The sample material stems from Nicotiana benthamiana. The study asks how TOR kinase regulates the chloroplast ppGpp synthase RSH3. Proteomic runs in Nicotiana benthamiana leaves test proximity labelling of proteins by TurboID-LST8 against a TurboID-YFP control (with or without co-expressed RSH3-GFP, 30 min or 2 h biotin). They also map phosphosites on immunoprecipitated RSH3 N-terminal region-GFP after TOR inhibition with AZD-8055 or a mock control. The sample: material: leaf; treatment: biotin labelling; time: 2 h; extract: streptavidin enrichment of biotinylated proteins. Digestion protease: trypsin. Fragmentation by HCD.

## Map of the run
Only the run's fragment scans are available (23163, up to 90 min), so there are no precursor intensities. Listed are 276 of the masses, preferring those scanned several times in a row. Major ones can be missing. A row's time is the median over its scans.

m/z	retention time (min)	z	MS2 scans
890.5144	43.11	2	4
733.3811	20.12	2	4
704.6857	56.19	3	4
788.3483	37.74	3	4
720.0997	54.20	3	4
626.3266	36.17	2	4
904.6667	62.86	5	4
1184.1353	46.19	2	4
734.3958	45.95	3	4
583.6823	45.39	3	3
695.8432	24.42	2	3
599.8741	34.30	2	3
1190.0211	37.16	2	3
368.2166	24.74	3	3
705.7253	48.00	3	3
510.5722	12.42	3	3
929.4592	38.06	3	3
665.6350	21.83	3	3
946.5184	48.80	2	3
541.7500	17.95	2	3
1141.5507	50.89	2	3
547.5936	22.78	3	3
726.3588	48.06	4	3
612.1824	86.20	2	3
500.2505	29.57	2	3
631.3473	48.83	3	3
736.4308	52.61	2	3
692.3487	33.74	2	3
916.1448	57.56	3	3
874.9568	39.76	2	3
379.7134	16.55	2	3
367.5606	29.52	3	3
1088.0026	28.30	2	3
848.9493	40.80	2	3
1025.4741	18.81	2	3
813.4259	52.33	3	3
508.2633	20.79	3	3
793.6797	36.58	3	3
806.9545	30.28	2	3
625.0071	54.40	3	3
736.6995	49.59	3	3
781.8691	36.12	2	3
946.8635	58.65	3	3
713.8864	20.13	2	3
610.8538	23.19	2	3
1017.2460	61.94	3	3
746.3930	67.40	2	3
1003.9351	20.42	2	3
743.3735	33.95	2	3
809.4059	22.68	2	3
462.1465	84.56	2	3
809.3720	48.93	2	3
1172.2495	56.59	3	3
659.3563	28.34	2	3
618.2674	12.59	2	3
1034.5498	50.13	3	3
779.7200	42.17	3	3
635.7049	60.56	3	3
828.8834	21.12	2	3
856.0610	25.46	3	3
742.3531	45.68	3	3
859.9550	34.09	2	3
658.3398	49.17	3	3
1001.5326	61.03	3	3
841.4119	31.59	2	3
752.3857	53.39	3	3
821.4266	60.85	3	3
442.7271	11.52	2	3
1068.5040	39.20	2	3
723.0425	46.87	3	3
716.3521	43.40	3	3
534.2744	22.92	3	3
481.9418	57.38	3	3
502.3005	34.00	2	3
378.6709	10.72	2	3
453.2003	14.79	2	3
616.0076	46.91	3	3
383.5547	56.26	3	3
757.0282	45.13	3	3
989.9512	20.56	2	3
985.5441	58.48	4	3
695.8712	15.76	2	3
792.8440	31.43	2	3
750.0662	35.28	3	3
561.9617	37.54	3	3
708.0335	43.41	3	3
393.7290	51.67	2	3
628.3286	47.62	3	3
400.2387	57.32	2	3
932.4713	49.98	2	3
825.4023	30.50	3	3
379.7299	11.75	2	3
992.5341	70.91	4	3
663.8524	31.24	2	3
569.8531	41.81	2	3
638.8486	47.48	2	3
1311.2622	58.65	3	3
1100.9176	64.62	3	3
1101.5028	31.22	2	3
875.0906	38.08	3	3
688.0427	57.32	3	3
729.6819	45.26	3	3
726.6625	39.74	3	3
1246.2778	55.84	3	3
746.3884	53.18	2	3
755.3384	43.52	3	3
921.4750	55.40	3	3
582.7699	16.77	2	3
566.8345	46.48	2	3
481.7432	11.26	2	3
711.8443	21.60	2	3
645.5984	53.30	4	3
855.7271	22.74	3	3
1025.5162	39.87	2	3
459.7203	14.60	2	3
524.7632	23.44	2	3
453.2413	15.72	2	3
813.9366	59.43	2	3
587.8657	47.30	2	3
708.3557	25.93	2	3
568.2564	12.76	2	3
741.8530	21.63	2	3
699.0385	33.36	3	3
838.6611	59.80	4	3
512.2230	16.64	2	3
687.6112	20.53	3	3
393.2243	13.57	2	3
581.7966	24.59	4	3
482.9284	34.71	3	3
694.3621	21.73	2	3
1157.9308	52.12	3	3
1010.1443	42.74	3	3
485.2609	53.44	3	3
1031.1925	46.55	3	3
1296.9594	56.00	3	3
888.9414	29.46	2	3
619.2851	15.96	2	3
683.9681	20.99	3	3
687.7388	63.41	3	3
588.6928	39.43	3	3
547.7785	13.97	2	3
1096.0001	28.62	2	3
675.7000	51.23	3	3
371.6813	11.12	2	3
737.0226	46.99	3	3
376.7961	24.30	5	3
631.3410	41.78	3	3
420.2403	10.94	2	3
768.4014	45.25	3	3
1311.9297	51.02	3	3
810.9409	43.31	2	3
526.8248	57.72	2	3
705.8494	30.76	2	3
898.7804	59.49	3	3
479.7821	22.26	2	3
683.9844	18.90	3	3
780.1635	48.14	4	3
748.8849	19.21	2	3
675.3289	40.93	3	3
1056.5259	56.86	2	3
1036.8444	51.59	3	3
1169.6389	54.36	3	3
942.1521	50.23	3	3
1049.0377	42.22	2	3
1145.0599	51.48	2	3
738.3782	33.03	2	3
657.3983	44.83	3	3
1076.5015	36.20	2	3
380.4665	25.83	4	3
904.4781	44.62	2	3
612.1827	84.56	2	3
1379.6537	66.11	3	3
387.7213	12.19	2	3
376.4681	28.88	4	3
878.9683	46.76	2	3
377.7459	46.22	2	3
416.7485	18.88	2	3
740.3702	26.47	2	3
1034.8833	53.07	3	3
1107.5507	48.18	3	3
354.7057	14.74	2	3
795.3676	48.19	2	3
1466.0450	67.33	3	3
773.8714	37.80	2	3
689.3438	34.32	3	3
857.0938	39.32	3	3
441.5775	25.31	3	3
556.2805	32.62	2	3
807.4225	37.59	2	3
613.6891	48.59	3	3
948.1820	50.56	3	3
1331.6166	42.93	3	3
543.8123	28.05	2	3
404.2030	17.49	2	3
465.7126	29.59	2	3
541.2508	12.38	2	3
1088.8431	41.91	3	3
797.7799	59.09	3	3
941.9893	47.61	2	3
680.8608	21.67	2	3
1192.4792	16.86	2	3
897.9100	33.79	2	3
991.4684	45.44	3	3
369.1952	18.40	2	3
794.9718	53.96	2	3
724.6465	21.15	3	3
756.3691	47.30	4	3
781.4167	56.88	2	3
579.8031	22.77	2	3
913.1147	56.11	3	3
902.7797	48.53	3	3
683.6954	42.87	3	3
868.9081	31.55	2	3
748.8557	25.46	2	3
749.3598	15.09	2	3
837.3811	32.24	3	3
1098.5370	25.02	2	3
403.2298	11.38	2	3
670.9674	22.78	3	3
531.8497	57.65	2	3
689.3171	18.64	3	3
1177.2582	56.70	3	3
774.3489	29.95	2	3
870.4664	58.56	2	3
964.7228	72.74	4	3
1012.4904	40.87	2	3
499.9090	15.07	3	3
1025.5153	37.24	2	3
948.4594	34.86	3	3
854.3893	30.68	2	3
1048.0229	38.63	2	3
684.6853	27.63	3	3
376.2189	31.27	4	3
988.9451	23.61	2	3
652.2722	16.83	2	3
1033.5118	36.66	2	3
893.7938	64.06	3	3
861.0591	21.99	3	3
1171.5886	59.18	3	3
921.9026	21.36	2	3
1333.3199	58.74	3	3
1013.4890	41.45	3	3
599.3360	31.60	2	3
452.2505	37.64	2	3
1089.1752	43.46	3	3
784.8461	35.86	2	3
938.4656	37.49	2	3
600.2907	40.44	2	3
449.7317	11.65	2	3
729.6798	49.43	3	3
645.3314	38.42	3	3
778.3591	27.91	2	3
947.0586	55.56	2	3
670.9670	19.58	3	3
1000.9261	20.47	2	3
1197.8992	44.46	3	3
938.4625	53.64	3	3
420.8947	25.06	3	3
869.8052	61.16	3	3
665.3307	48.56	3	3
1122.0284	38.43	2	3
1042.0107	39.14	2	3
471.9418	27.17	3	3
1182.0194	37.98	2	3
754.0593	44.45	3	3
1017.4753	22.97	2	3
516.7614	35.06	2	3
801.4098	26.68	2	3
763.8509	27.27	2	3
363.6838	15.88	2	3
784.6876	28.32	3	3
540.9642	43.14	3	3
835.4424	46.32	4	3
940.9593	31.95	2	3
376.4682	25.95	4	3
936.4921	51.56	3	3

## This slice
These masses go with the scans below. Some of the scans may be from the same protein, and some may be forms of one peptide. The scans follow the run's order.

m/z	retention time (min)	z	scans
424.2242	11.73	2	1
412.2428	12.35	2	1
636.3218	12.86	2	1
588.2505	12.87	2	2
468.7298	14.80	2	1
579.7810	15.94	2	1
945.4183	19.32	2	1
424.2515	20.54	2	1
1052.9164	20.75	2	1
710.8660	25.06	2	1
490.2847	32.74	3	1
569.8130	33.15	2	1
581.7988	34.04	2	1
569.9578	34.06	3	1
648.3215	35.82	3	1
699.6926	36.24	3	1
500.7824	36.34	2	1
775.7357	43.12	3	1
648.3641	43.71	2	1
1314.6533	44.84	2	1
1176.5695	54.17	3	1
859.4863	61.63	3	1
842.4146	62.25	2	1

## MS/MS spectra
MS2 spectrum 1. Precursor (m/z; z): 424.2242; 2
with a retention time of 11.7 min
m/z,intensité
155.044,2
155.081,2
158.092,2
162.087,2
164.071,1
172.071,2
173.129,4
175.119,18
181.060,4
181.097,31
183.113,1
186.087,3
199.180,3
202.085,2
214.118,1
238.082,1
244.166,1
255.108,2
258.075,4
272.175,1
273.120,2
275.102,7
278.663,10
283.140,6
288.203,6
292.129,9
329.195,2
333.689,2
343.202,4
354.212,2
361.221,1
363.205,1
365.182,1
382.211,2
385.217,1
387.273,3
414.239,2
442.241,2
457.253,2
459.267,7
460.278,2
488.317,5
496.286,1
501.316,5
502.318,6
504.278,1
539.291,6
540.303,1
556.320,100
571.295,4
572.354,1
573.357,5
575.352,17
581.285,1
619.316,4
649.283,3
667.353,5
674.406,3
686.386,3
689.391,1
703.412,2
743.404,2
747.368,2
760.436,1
Call: YQPGQVR (90%)
Source protein: NADH-cytochrome b5 reductase (LOC104244119, A0A1U7Y3N0, Nicotiana sylvestris)
Assigned peaks:
y5 556.320
y1 175.119
y5²⁺ 278.663
b2 292.129
b2-NH3 275.102
y4 459.267
internal QPG 283.140
y5-NH3 539.291
y6-NH3 667.353
internal GQ 186.087
y1-NH3 158.092
internal PGQV 382.211
internal PG 155.081
y4-NH3 442.241
y3-NH3 385.217
Probably co-isolated: GNTANVIR (2+, m/z 422.74): b2 172.071, b3 273.120, y2 288.203, y3 387.273, y4 501.316, y5 572.354

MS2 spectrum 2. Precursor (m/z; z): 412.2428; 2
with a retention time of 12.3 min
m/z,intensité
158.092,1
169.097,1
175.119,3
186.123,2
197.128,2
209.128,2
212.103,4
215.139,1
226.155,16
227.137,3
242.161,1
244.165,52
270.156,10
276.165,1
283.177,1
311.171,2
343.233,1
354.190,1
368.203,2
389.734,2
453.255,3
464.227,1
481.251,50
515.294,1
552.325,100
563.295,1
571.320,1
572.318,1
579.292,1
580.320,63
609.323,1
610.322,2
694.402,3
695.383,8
Call: (ac)-ARPNVPK (95%)
Source protein: RPM1-interacting protein 4 (RIN4, A0A1P8SF00, Nicotiana benthamiana)
Assigned peaks:
a5 552.325
b5 580.320
y2 244.165
b4 481.251
y2-H2O 226.155
b2 270.156
internal PN 212.103
a4 453.255
y2-NH3 227.137
internal PNV 311.171
internal RPN 368.203
internal VP 197.128
b4-NH3 464.227
y3 343.233
b5-NH3 563.295
a2 242.161

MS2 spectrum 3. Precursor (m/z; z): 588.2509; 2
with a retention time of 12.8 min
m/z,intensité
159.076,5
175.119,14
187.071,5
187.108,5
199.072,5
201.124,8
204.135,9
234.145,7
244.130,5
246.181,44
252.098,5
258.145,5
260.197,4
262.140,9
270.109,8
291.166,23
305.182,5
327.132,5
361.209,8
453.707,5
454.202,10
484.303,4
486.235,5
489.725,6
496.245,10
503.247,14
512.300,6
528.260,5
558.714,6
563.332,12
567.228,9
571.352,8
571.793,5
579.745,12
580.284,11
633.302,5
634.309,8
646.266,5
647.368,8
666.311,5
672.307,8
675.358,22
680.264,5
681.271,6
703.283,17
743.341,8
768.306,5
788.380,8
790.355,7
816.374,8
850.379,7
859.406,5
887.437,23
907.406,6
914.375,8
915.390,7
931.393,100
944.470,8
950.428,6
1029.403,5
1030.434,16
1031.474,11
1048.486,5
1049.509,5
Call: (pyro)-QSAGSEHSFDK (90%)
Source protein: RPM1-interacting protein 4 (RIN4, A0A1P8SF00, Nicotiana benthamiana)
Assigned peaks:
precursor-NH3²⁺ 579.745
y4 496.245
y2 262.140
b3 270.109
b9 914.375
b3-H2O 252.098
b4 327.132
y2-H2O 244.130
b7 680.264
b2 199.072
b10 1029.403
y5 633.302
y8²⁺ 453.707

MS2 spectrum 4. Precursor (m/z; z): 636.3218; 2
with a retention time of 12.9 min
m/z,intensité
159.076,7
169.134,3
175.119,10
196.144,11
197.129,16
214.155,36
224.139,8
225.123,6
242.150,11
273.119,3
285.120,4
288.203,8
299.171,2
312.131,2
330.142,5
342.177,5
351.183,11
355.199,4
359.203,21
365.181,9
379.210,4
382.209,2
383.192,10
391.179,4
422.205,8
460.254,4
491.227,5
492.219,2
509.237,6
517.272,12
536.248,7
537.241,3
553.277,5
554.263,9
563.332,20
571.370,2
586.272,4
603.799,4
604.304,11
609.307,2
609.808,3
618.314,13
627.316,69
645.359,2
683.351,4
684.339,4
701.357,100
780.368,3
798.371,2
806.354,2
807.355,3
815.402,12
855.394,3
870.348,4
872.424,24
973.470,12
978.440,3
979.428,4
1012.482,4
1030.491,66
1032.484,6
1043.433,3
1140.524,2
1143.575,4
Call: QLGTGNPSGTPSR (99%)
Source protein: RPM1-interacting protein 4 (RIN4, A0A1P8SF00, Nicotiana benthamiana)
Assigned peaks:
y7 701.357
precursor-H2O²⁺ 627.316
y11 1030.491
a2 214.155
y9 872.424
y3 359.203
y5 517.272
y10 973.470
y8 815.402
y6 604.304
b2 242.150
y7²⁺ 351.183
b4-NH3 383.192
y1 175.119
b2-H2O 224.139
internal GT 159.076
b2-NH3 225.123
b6-H2O 553.277
internal GTGN 330.142
y3-NH3 342.177
y4 460.254
y7-H2O 683.351
y11-H2O 1012.482
y12 1143.575
y9-NH3 855.394
internal TGN 273.119
b4-H2O 382.209
b3 299.171
y8-NH3 798.371

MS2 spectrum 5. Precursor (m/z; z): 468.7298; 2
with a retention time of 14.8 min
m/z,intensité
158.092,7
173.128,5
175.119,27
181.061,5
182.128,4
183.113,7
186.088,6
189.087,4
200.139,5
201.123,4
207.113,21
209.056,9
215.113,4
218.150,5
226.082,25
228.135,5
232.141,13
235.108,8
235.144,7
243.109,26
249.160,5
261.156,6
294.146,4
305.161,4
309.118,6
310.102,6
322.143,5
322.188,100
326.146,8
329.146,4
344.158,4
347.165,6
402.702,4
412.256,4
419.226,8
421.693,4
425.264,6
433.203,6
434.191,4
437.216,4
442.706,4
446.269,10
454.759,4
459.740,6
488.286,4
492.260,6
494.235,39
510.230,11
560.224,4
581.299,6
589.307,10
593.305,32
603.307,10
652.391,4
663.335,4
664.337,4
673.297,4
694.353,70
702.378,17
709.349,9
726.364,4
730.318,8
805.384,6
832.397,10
Call: NQTVGDFR (99%)
Source protein: Probable ADP-ribosylation factor GTPase-activating protein AGD6 (LOC107818571, A0A1S4CG53, Nicotiana tabacum)
Assigned peaks:
y2 322.188
y6 694.353
y4 494.235
y5 593.305
y1 175.119
b2 243.109
b2-NH3 226.082
b3-H2O 326.146
internal TV-H2O 183.113
y1-NH3 158.092
y7-NH3 805.384
internal TV-CO 173.128
a2 215.113
y2-NH3 305.161
b3 344.158
y3 437.216
y7-H2O²⁺ 402.702
internal TV 201.123

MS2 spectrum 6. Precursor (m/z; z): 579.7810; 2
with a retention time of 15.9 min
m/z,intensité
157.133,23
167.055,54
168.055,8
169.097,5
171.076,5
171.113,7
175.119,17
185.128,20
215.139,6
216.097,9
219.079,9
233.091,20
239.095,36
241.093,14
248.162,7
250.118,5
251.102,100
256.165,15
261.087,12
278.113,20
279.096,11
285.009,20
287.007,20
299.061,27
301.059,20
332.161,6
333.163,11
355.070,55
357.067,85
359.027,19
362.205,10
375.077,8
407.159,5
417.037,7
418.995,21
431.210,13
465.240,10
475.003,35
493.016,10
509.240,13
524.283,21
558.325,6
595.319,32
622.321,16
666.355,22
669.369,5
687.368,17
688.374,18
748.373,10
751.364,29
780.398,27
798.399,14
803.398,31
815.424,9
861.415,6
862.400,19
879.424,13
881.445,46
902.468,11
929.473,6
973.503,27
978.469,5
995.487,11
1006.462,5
Call: YNTNAASVYR (99%)
Source protein: a variant or close relative of Probable ADP-ribosylation factor GTPase-activating protein AGD6 (LOC107818571, A0A1S4CG53, Nicotiana tabacum)
Assigned peaks:
y8 881.445
y5 595.319
y7 780.398
y6 666.355
y4 524.283
b2 278.113
y1 175.119
b2-NH3 261.087
y9 995.487
y9-NH3 978.469
a2 250.118
Probably co-isolated: DYQELM(ox)NTK (2+, m/z 579.26): y2 248.162, b2 279.096, y3 362.205, b3 407.159, y4 509.240, y5 622.321, y6 751.364, y7 879.424

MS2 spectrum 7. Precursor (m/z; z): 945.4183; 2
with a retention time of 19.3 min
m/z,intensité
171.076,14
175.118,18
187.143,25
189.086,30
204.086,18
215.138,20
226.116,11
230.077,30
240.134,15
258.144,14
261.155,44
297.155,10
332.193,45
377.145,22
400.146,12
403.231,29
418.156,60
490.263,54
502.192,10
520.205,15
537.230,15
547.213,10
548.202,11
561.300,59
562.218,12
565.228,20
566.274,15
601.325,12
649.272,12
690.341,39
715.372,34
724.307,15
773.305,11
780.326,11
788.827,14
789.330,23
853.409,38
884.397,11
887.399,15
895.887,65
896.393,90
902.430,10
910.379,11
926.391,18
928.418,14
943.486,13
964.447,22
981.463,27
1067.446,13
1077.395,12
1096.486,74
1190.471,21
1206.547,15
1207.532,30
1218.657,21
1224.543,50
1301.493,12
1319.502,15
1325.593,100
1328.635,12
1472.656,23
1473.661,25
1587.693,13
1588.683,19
Call: STNDFTQDQYEASAANK (90%)
Source protein: a variant or close relative of Probable ADP-ribosylation factor GTPase-activating protein AGD6 (LOC107818571, A0A1S4CG53, Nicotiana tabacum)
Assigned peaks:
y12 1325.593
y10 1096.486
b4 418.156
y6 561.300
y5 490.263
y11 1224.543
y3 332.193
y2 261.155
y7 690.341
y8 853.409
b2 189.086
internal ND 230.077
y11-NH3 1207.532
y4 403.231
y9 981.463
y13 13C 1473.661
y13 1472.656
internal NDF 377.145
y9-NH3 964.447
b5 565.228
a5 537.230
y11-H2O 1206.547
b2-H2O 171.076
y14 1587.693
b4-H2O 400.146
b5-NH3 548.202
b5-H2O 547.213

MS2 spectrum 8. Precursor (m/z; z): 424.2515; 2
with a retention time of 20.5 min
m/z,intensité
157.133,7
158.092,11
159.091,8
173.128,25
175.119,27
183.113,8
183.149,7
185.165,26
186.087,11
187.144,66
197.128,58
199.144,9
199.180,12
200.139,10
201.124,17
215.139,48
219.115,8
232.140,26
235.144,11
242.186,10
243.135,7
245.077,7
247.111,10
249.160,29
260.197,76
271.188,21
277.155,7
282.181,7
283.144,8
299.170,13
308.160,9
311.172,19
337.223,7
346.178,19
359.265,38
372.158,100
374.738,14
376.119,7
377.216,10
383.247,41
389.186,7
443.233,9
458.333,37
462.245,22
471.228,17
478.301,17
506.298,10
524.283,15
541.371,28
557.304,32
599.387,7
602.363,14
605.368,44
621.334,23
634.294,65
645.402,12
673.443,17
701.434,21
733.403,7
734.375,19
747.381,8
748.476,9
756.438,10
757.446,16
Call: EIM(ox)VVLK (99%)
Source protein: Uncharacterized protein C167.05 (LOC104229279, A0A1U7X140, Nicotiana sylvestris)
Assigned peaks:
b3-H2O 372.158
y2 260.197
a2 215.139
y5 605.368
y3 359.265
y4 458.333
y5-CH4SO 541.371
internal M(ox)VV 346.178
b4-H2O 471.228
y2-H2O 242.186
b2 243.135

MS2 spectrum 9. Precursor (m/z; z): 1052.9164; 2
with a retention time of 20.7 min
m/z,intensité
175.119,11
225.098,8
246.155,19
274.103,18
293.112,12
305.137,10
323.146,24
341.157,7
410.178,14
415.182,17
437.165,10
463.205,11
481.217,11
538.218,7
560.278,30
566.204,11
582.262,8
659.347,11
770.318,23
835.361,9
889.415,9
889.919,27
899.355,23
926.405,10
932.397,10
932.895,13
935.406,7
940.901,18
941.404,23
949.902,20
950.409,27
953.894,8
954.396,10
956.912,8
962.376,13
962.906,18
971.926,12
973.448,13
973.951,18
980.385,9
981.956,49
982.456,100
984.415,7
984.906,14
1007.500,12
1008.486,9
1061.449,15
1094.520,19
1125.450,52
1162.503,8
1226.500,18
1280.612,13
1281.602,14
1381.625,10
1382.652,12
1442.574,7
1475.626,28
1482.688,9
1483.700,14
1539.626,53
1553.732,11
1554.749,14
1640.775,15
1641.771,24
Call: SGEYEPSETPEPDSDYM(ox)R (90%)
Source protein: Phospholipase D (NbPLD_alpha, A0A0M3VGN3, Nicotiana benthamiana)
Assigned peaks:
y13 1539.626
y9 1125.450
y13-CH4SO 1475.626
y13²⁺ 770.318
y7 899.355
y10 1226.500
b3 274.103
internal PSET 415.182
y9-CH4SO 1061.449
b9-H2O 962.376
b5 566.204
y1 175.119
b4 437.165
y7-CH4SO 835.361
b9 980.385
y10-CH4SO 1162.503
y12 1442.574

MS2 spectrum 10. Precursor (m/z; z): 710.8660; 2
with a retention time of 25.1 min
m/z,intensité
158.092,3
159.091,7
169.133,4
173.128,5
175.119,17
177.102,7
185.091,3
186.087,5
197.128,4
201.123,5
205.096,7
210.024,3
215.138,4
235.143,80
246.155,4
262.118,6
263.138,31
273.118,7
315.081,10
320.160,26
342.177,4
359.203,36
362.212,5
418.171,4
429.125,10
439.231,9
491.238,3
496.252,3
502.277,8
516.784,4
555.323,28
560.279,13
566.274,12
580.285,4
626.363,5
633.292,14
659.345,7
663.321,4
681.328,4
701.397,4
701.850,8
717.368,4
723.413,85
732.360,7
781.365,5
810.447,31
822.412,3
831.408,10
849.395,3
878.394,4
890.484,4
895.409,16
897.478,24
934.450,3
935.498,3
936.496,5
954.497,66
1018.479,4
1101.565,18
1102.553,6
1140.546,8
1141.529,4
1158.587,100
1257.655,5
Call: YVGFGSSPAPVPSR (99%)
Source protein: Probable ADP-ribosylation factor GTPase-activating protein AGD6 (LOC107818571, A0A1S4CG53, Nicotiana tabacum)
Assigned peaks:
y12 1158.587
y7 723.413
a2 235.143
y10 954.497
y3 359.203
b2 263.138
y8 810.447
y5 555.323
b3 320.160
y9 897.478
y11 1101.565
y1 175.119
precursor-H2O²⁺ 701.850
internal GF 205.096
internal GF-CO 177.102
internal GFG 262.118
y6 626.363
y7²⁺ 362.212
y10-H2O 936.496
y13 1257.655
y3-NH3 342.177
internal PV-CO 169.133
internal PV 197.128
y1-NH3 158.092
internal SP 185.091

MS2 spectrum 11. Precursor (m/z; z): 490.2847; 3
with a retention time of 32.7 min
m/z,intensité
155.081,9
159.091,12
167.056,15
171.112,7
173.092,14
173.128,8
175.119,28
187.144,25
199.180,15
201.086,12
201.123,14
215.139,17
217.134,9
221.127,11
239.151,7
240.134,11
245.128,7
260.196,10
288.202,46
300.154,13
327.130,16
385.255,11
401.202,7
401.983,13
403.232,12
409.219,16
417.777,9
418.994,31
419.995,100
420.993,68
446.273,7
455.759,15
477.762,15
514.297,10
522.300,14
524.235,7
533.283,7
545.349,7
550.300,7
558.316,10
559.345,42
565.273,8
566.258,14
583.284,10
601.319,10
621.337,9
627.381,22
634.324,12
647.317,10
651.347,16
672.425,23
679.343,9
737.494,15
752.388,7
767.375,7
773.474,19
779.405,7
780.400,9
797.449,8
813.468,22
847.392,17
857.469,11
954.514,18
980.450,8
Call: QKPGGDITLGELLK (98%)
Source protein: Phospholipase D (NbPLD_alpha, A0A0M3VGN3, Nicotiana benthamiana)
Assigned peaks:
y5 559.345
y3²⁺ 187.144
y6 672.425
y7 773.474
internal PGGD 327.130
b9²⁺ 455.759
b6-NH3 566.258
internal LGE 300.154
b2-NH3 240.134
b6 583.284
y11²⁺ 558.316
y2 260.196
b8-NH3 780.400
b7-NH3 679.343
b6-H2O 565.273
b2-H2O 239.151
b8-H2O 779.405
internal TLGE 401.202

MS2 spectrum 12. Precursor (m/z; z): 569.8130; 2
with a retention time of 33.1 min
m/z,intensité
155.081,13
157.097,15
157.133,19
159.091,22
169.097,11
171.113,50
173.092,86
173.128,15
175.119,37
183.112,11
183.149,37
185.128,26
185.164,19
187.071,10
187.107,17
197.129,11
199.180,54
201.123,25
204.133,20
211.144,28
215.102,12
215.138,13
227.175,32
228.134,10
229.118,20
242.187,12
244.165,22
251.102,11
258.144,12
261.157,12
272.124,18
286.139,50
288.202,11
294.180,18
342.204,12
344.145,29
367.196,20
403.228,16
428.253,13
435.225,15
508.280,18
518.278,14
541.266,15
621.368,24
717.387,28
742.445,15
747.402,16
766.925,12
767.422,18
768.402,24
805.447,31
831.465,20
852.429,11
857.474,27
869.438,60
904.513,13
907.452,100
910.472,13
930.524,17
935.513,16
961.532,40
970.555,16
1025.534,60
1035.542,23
Call: IGVTM(ox)LDVFK (99%)
Source protein: Succinate--CoA ligase [ADP-forming] subunit alpha-2, mitochondrial (LOC107791622, A0AC58SW19, Nicotiana tabacum)
Assigned peaks:
y7 869.438
y9 1025.534
b2 171.113
y9-CH4SO 961.532
y7-CH4SO 805.447
y5 621.368
y6 768.402
y4 508.280
y2 294.180
y7-CH4SO²⁺ 403.228
y7²⁺ 435.225
y8-CH4SO 904.513
a3 242.187
y7-NH3 852.429

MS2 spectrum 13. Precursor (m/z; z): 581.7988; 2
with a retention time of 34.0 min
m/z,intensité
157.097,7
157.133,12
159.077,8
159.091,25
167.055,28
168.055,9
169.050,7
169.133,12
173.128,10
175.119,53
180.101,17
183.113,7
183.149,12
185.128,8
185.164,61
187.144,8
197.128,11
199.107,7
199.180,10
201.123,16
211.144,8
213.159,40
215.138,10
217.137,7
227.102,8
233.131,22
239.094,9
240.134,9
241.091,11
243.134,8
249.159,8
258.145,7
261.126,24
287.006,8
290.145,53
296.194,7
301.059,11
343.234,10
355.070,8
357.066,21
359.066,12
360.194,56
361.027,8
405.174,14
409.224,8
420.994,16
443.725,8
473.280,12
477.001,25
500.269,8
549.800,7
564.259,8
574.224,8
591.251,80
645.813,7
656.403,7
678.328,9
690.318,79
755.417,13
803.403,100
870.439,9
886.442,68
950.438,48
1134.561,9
Call: VLM(ox)LVWDDR (99%)
Source protein: Phospholipase D (NbPLD_alpha, A0A0M3VGN3, Nicotiana benthamiana)
Assigned peaks:
y6 803.403
y4 591.251
y5 690.318
y7-CH4SO 886.442
a2 185.164
b3 360.194
y2 290.145
y1 175.119
y7 950.438
b2 213.159
Imm-W 159.091
internal LM(ox) 261.126
internal LM(ox)-CO 233.131
y3 405.174
b4 473.280
y4-NH3 574.224
precursor-CH4SO²⁺ 549.800
b3-CH4SO 296.194

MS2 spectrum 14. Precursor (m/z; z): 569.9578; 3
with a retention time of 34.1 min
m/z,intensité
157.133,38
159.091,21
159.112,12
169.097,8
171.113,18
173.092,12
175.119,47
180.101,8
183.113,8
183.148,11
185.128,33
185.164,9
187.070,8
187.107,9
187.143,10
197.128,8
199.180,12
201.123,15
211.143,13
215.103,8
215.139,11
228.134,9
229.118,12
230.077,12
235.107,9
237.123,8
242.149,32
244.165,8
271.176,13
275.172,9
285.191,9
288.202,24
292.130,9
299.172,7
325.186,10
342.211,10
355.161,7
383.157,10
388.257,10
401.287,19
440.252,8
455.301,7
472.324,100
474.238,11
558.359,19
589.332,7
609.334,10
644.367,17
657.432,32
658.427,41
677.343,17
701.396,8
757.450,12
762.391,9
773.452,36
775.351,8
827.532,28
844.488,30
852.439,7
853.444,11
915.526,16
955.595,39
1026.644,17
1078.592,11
Call: GLNDETYAADSVALIR (99%)
Source protein: Villin-3-like (LOC104245759, A0A1U7YCN8, Nicotiana sylvestris)
Assigned peaks:
y4 472.324
y1 175.119
y6 658.427
y7 773.452
y8 844.488
y2 288.202
y3 401.287
b2 171.113
y9 915.526
y2-NH3 271.176
y10 1078.592
b4-NH3 383.157
y4-NH3 455.301

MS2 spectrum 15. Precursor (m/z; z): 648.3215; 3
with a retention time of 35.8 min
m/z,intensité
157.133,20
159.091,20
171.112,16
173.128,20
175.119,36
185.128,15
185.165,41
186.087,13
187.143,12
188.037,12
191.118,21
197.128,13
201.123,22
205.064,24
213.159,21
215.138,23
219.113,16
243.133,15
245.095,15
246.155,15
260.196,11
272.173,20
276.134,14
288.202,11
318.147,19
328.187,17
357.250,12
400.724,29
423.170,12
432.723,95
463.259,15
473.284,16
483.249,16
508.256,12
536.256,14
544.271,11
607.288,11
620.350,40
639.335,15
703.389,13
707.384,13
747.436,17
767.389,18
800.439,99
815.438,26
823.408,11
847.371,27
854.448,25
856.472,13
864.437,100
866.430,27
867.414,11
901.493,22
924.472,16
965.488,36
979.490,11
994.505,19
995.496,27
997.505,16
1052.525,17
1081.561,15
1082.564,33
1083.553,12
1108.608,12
Call: AFGM(ox)LAGGSGITPM(ox)FQVAR (99%)
Source protein: NADH-cytochrome b5 reductase (LOC104244119, A0A1U7Y3N0, Nicotiana sylvestris)
Assigned peaks:
y7 864.437
y7-CH4SO 800.439
y7²⁺ 432.723
y5 620.350
y1 175.119
y8 965.488
y7-CH4SO²⁺ 400.724
b10-H2O 847.371
y8-CH4SO 901.493
a2 191.118
internal GM(ox)L 318.147
y6 767.389
y4 473.284
b2 219.113
y8²⁺ 483.249
y2 246.155
b5 536.256
b3 276.134
y6-CH4SO 703.389
internal AGG 186.087
b4 423.170
a5 508.256
b6 607.288

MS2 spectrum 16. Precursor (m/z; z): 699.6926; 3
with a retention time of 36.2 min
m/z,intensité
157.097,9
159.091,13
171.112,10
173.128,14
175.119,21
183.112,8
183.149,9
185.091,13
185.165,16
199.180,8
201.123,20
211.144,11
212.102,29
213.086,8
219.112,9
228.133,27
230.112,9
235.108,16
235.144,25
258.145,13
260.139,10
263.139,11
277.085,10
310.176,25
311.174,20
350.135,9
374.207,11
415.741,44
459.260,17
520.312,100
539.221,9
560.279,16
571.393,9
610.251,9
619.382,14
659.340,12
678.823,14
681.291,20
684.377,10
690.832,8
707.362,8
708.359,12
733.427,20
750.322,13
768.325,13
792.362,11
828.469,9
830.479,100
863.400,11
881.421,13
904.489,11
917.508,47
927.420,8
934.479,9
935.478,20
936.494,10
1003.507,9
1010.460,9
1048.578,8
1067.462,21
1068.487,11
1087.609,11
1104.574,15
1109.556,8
Call: YVEM(ox)AASLEGLSPNVPLYK (99%)
Source protein: Villin-3-like (LOC104245759, A0A1U7YCN8, Nicotiana sylvestris)
Assigned peaks:
y4 520.312
y7 830.479
y8 917.508
y7²⁺ 415.741
internal PN 212.102
y2 310.176
a2 235.144
b10 1067.462
internal SL 201.123
b6 681.291
internal PNV 311.174
y6 733.427
y8²⁺ 459.260
y5 619.382
internal SL-CO 173.128
b8 881.421
b7-H2O 750.322
internal GLS 258.145
b7 768.325
internal SP 185.091
internal PL 211.144
internal PLY 374.207
y10 1087.609
b2 263.139
b8-H2O 863.400
internal EM(ox) 277.085
internal GL 171.112
b5 610.251
internal SP-CO 157.097
internal PL-CO 183.149
internal AAS 230.112
b9 1010.460
b4 539.221
internal SL-H2O 183.112

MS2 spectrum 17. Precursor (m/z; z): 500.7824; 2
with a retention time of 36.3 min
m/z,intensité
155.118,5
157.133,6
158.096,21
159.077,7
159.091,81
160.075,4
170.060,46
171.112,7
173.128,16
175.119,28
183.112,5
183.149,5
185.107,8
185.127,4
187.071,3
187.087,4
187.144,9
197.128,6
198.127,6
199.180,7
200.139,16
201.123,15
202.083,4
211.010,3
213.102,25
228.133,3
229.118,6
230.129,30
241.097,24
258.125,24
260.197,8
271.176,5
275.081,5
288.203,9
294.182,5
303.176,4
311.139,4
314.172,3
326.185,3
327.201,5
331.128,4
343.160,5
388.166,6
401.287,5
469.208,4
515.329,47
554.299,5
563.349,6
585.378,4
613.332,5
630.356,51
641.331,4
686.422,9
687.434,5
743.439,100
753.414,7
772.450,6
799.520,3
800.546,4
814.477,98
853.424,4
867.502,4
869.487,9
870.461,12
Call: WAIDNILR (99%)
Source protein: Uncharacterized protein C167.05 (LOC104229279, A0A1U7X140, Nicotiana sylvestris)
Assigned peaks:
y6 743.439
y7 814.477
Imm-W 159.091
y5 630.356
y4 515.329
a2 230.129
y1 175.119
b2 258.125
internal NI-CO 200.139
internal ID-CO 201.123
y2 288.203
internal ID 229.118
internal AI-CO 157.133
internal IDN 343.160
y2-NH3 271.176
y5-NH3 613.332
y3 401.287
internal AI 185.127
internal NI 228.133

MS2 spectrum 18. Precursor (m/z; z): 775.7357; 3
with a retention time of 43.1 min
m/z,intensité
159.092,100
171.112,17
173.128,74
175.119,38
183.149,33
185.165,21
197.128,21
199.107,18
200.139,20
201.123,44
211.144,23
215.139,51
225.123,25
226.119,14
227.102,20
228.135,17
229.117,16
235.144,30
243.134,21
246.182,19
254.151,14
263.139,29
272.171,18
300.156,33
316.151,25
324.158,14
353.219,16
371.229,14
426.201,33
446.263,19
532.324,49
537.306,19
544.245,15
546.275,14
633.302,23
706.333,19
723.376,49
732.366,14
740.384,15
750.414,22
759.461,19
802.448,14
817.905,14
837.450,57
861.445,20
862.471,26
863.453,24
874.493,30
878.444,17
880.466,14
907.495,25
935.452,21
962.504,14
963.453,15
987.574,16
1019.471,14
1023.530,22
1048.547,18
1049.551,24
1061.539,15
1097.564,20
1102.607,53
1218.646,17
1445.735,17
Call: VYYVLNQPPEVWSGGVGFVSK (90%)
Source protein: NADH-cytochrome b5 reductase (LOC104244119, A0A1U7Y3N0, Nicotiana sylvestris)
Assigned peaks:
Imm-W 159.092
y9 837.450
y14²⁺ 723.376
b3 426.201
a2 235.144
b2 263.139
y10 1023.530
y8 750.414
y5 537.306
y14 1445.735
b7 880.466
internal PPE 324.158

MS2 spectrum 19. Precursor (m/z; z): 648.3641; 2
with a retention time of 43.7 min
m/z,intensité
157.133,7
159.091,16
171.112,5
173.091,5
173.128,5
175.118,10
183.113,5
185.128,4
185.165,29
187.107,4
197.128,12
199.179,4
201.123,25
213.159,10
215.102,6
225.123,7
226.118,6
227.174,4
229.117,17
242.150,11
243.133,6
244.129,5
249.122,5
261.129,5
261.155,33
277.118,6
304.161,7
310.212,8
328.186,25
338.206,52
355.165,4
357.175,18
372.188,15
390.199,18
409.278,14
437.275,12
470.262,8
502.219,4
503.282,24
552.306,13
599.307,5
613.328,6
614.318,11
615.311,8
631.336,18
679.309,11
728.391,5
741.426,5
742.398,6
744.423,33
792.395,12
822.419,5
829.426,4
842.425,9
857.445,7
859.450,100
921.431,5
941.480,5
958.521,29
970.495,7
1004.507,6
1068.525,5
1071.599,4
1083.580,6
Call: (pyro)-QILVDLQIENK (99%)
Source protein: 30S ribosomal protein S13, chloroplastic-like (LOC107812601, A0A1S4BWG5, Nicotiana tabacum)
Assigned peaks:
y7 859.450
b3 338.206
y2 261.155
y6 744.423
internal LV-CO 185.165
y8 958.521
internal LVD 328.186
internal DL-CO 201.123
y4 503.282
y3 390.199
y5 631.336
internal DLQ 357.175
internal DL 229.117
y3-H2O 372.188
a4 409.278
b5 552.306
a2 197.128
b4 437.275
y5-NH3 614.318
internal LQ 242.150
internal LV 213.159
y7-NH3 842.425
internal DLQI 470.262
a3 310.212
b2 225.123
internal IE 243.133
internal VD 215.102
y5-H2O 613.328
y2-NH3 244.129
internal IL 227.174
internal VD-CO 187.107
internal IL-CO 199.179
y9 1071.599

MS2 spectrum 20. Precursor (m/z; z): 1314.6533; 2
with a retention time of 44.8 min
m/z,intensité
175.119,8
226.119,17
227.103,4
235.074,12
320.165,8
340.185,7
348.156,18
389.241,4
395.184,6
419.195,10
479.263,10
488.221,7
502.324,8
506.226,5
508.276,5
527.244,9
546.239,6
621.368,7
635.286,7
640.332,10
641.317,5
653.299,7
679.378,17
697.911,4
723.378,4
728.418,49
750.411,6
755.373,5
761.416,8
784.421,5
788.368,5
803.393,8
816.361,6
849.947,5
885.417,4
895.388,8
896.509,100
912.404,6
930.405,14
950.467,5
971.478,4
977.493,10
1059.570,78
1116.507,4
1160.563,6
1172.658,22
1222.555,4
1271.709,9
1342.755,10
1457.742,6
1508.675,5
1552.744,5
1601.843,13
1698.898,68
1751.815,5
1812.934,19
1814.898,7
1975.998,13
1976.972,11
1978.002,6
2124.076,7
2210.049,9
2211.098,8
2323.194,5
Call: M(ox)SIASFYNPGSDAVIYPAPELLEK (50%); or M(ox)SLASFYNPGSDAVIYPAPELLEK (50%)
Leucine and isoleucine cannot be told apart here.
Source protein: aminocyclopropanecarboxylate oxidase (NbACO2b, A0A8J9SKY7, Nicotiana benthamiana)
Assigned peaks (best match):
y8 896.509
y9 1059.570
y16 1698.898
y6 728.418
y10 1172.658
y17 1812.934
b3 348.156
b8 930.405
y18 1975.998
y15 1601.843
b2 235.074
b4 419.195
y12 1342.755
internal PGSDAV 527.244
y11 1271.709
a3 320.165
y4 502.324
b6-H2O 635.286
internal PEL 340.185
b6 653.299
b5-H2O 488.221
b8-H2O 912.404
b7 816.361
y16²⁺ 849.947
internal PAPEL 508.276
b5 506.226
a7 788.368
internal PE 227.103
y3 389.241

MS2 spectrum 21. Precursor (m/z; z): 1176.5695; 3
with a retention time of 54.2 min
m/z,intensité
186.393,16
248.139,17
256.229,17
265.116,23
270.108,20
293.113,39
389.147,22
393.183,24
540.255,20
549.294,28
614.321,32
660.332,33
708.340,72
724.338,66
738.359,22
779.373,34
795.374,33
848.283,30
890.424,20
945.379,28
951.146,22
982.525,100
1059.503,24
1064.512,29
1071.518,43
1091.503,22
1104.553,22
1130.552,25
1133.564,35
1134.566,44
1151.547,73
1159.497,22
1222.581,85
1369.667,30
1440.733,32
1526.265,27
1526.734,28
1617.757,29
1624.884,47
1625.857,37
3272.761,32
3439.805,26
Call: EYLATAAENSPEPVKDIVETFASSADELSDISK with an M+1 precursor (50%); or EYLATAAEN(deam)SPEPVKDIVETFASSADELSDISK (5%); or another sequence or form (45%)
Deamidation and a 13C precursor both add about 1 Da.
Source protein: Uncharacterized protein LOC104211126 isoform X1 (LOC104211126, A0A1U7V9D9, Nicotiana sylvestris), if the peptide is right
Assigned peaks (best match):
y12 1222.581
y11 1151.547
b2 293.113
y13 1369.667
y10 1064.512
y5 549.294
a2 265.116

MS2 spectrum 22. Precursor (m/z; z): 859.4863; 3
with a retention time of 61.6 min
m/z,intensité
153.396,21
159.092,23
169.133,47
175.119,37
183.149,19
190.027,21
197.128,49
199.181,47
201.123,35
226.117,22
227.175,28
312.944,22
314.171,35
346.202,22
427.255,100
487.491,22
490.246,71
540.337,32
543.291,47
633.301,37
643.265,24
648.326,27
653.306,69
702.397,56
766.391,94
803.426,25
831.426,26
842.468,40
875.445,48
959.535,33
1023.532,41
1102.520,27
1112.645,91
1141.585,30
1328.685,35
Call: LIAEIPVGAAFPLLFGSILYPM(ox)AR with an M+1 precursor (80%); or LIAEIPVGAAFPLLFGSILYP(ox)MAR with an M+1 precursor (5%)
The doubt is over which residue is modified.
Source protein: ABC transporter G family member 7 isoform X1 (LOC104225292, A0A1U7WL11, Nicotiana sylvestris)
Assigned peaks (best match):
b4 427.255
y6 766.391
y4 490.246
y5 653.306
y6-CH4SO 702.397
a2 199.181
internal PVGAAF 543.291
y9 1023.532
y1 175.119
internal IAE 314.171
y9-CH4SO 959.535
b5 540.337
b2 227.175

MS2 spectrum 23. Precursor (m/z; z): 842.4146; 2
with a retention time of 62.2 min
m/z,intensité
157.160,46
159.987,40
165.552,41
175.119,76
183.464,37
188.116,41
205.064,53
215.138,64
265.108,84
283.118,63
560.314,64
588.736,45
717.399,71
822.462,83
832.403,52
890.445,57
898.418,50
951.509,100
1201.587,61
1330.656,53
Call: unidentified

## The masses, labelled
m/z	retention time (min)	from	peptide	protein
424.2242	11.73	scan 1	YQPGQVR	NADH-cytochrome b5 reductase (A0A1U7Y3N0)
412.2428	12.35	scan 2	(ac)-ARPNVPK	RIN4
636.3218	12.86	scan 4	QLGTGNPSGTPSR	RIN4
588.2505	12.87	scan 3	(pyro)-QSAGSEHSFDK	RIN4
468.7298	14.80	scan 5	NQTVGDFR	Probable ADP-ribosylation factor GTPase-activating protein AGD6 (A0A1S4CG53)
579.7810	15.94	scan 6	YNTNAASVYR	a variant or close relative of Probable ADP-ribosylation factor GTPase-activating protein AGD6 (A0A1S4CG53)
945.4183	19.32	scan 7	STNDFTQDQYEASAANK	a variant or close relative of Probable ADP-ribosylation factor GTPase-activating protein AGD6 (A0A1S4CG53)
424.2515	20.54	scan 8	EIM(ox)VVLK	Uncharacterized protein C167.05 (A0A1U7X140)
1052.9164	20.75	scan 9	SGEYEPSETPEPDSDYM(ox)R	Phospholipase D (A0A0M3VGN3)
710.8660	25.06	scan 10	YVGFGSSPAPVPSR	Probable ADP-ribosylation factor GTPase-activating protein AGD6 (A0A1S4CG53)
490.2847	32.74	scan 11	QKPGGDITLGELLK	Phospholipase D (A0A0M3VGN3)
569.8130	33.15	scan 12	IGVTM(ox)LDVFK	Succinate--CoA ligase [ADP-forming] subunit alpha-2, mitochondrial (A0AC58SW19)
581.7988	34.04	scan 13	VLM(ox)LVWDDR	Phospholipase D (A0A0M3VGN3)
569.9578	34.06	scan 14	GLNDETYAADSVALIR	Villin-3-like (A0A1U7YCN8)
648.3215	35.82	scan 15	AFGM(ox)LAGGSGITPM(ox)FQVAR	NADH-cytochrome b5 reductase (A0A1U7Y3N0)
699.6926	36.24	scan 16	YVEM(ox)AASLEGLSPNVPLYK	Villin-3-like (A0A1U7YCN8)
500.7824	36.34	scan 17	WAIDNILR	Uncharacterized protein C167.05 (A0A1U7X140)
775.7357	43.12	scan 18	VYYVLNQPPEVWSGGVGFVSK	NADH-cytochrome b5 reductase (A0A1U7Y3N0)
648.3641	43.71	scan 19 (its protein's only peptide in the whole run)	(pyro)-QILVDLQIENK	30S ribosomal protein S13, chloroplastic-like (A0A1S4BWG5) (rests on one peptide)
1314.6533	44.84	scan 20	M(ox)SIASFYNPGSDAVIYPAPELLEK (I or L uncertain)	NbACO2b
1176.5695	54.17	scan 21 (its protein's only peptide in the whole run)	EYLATAAENSPEPVKDIVETFASSADELSDISK with an M+1 precursor (uncertain)	Uncharacterized protein LOC104211126 isoform X1 (A0A1U7V9D9), if the peptide is right (rests on one peptide)
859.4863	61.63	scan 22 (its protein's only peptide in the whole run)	LIAEIPVGAAFPLLFGSILYPM(ox)AR with an M+1 precursor (site uncertain)	ABC transporter G family member 7 isoform X1 (A0A1U7WL11) (rests on one peptide)
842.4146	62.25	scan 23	unknown	-

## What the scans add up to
- Scans 1, 15 and 18: 3 peptides of NADH-cytochrome b5 reductase (LOC104244119, A0A1U7Y3N0, Nicotiana sylvestris). These scans cover residues 145-170 and 213-233 of its 278 residues.
- Scans 2, 3 and 4: 3 peptides of RPM1-interacting protein 4 (RIN4, A0A1P8SF00, Nicotiana benthamiana). These scans cover residues 2-8, 129-139 and 231-243 of its 262 residues.
- Scans 5, 6, 7 and 10: 4 peptides of Probable ADP-ribosylation factor GTPase-activating protein AGD6 (LOC107818571, A0A1S4CG53, Nicotiana tabacum) or of its close relatives.
- Scans 8 and 17: 2 peptides of Uncharacterized protein C167.05 (LOC104229279, A0A1U7X140, Nicotiana sylvestris). These scans cover residues 23-30 and 96-102 of its 162 residues.
- Scans 9, 11 and 13: 3 peptides of Phospholipase D (NbPLD_alpha, A0A0M3VGN3, Nicotiana benthamiana). These scans cover residues 245-258, 267-275 and 630-647 of its 808 residues.
- Scans 14 and 16: 2 peptides of Villin-3-like (LOC104245759, A0A1U7YCN8, Nicotiana sylvestris). These scans cover residues 507-522 and 683-701 of its 950 residues.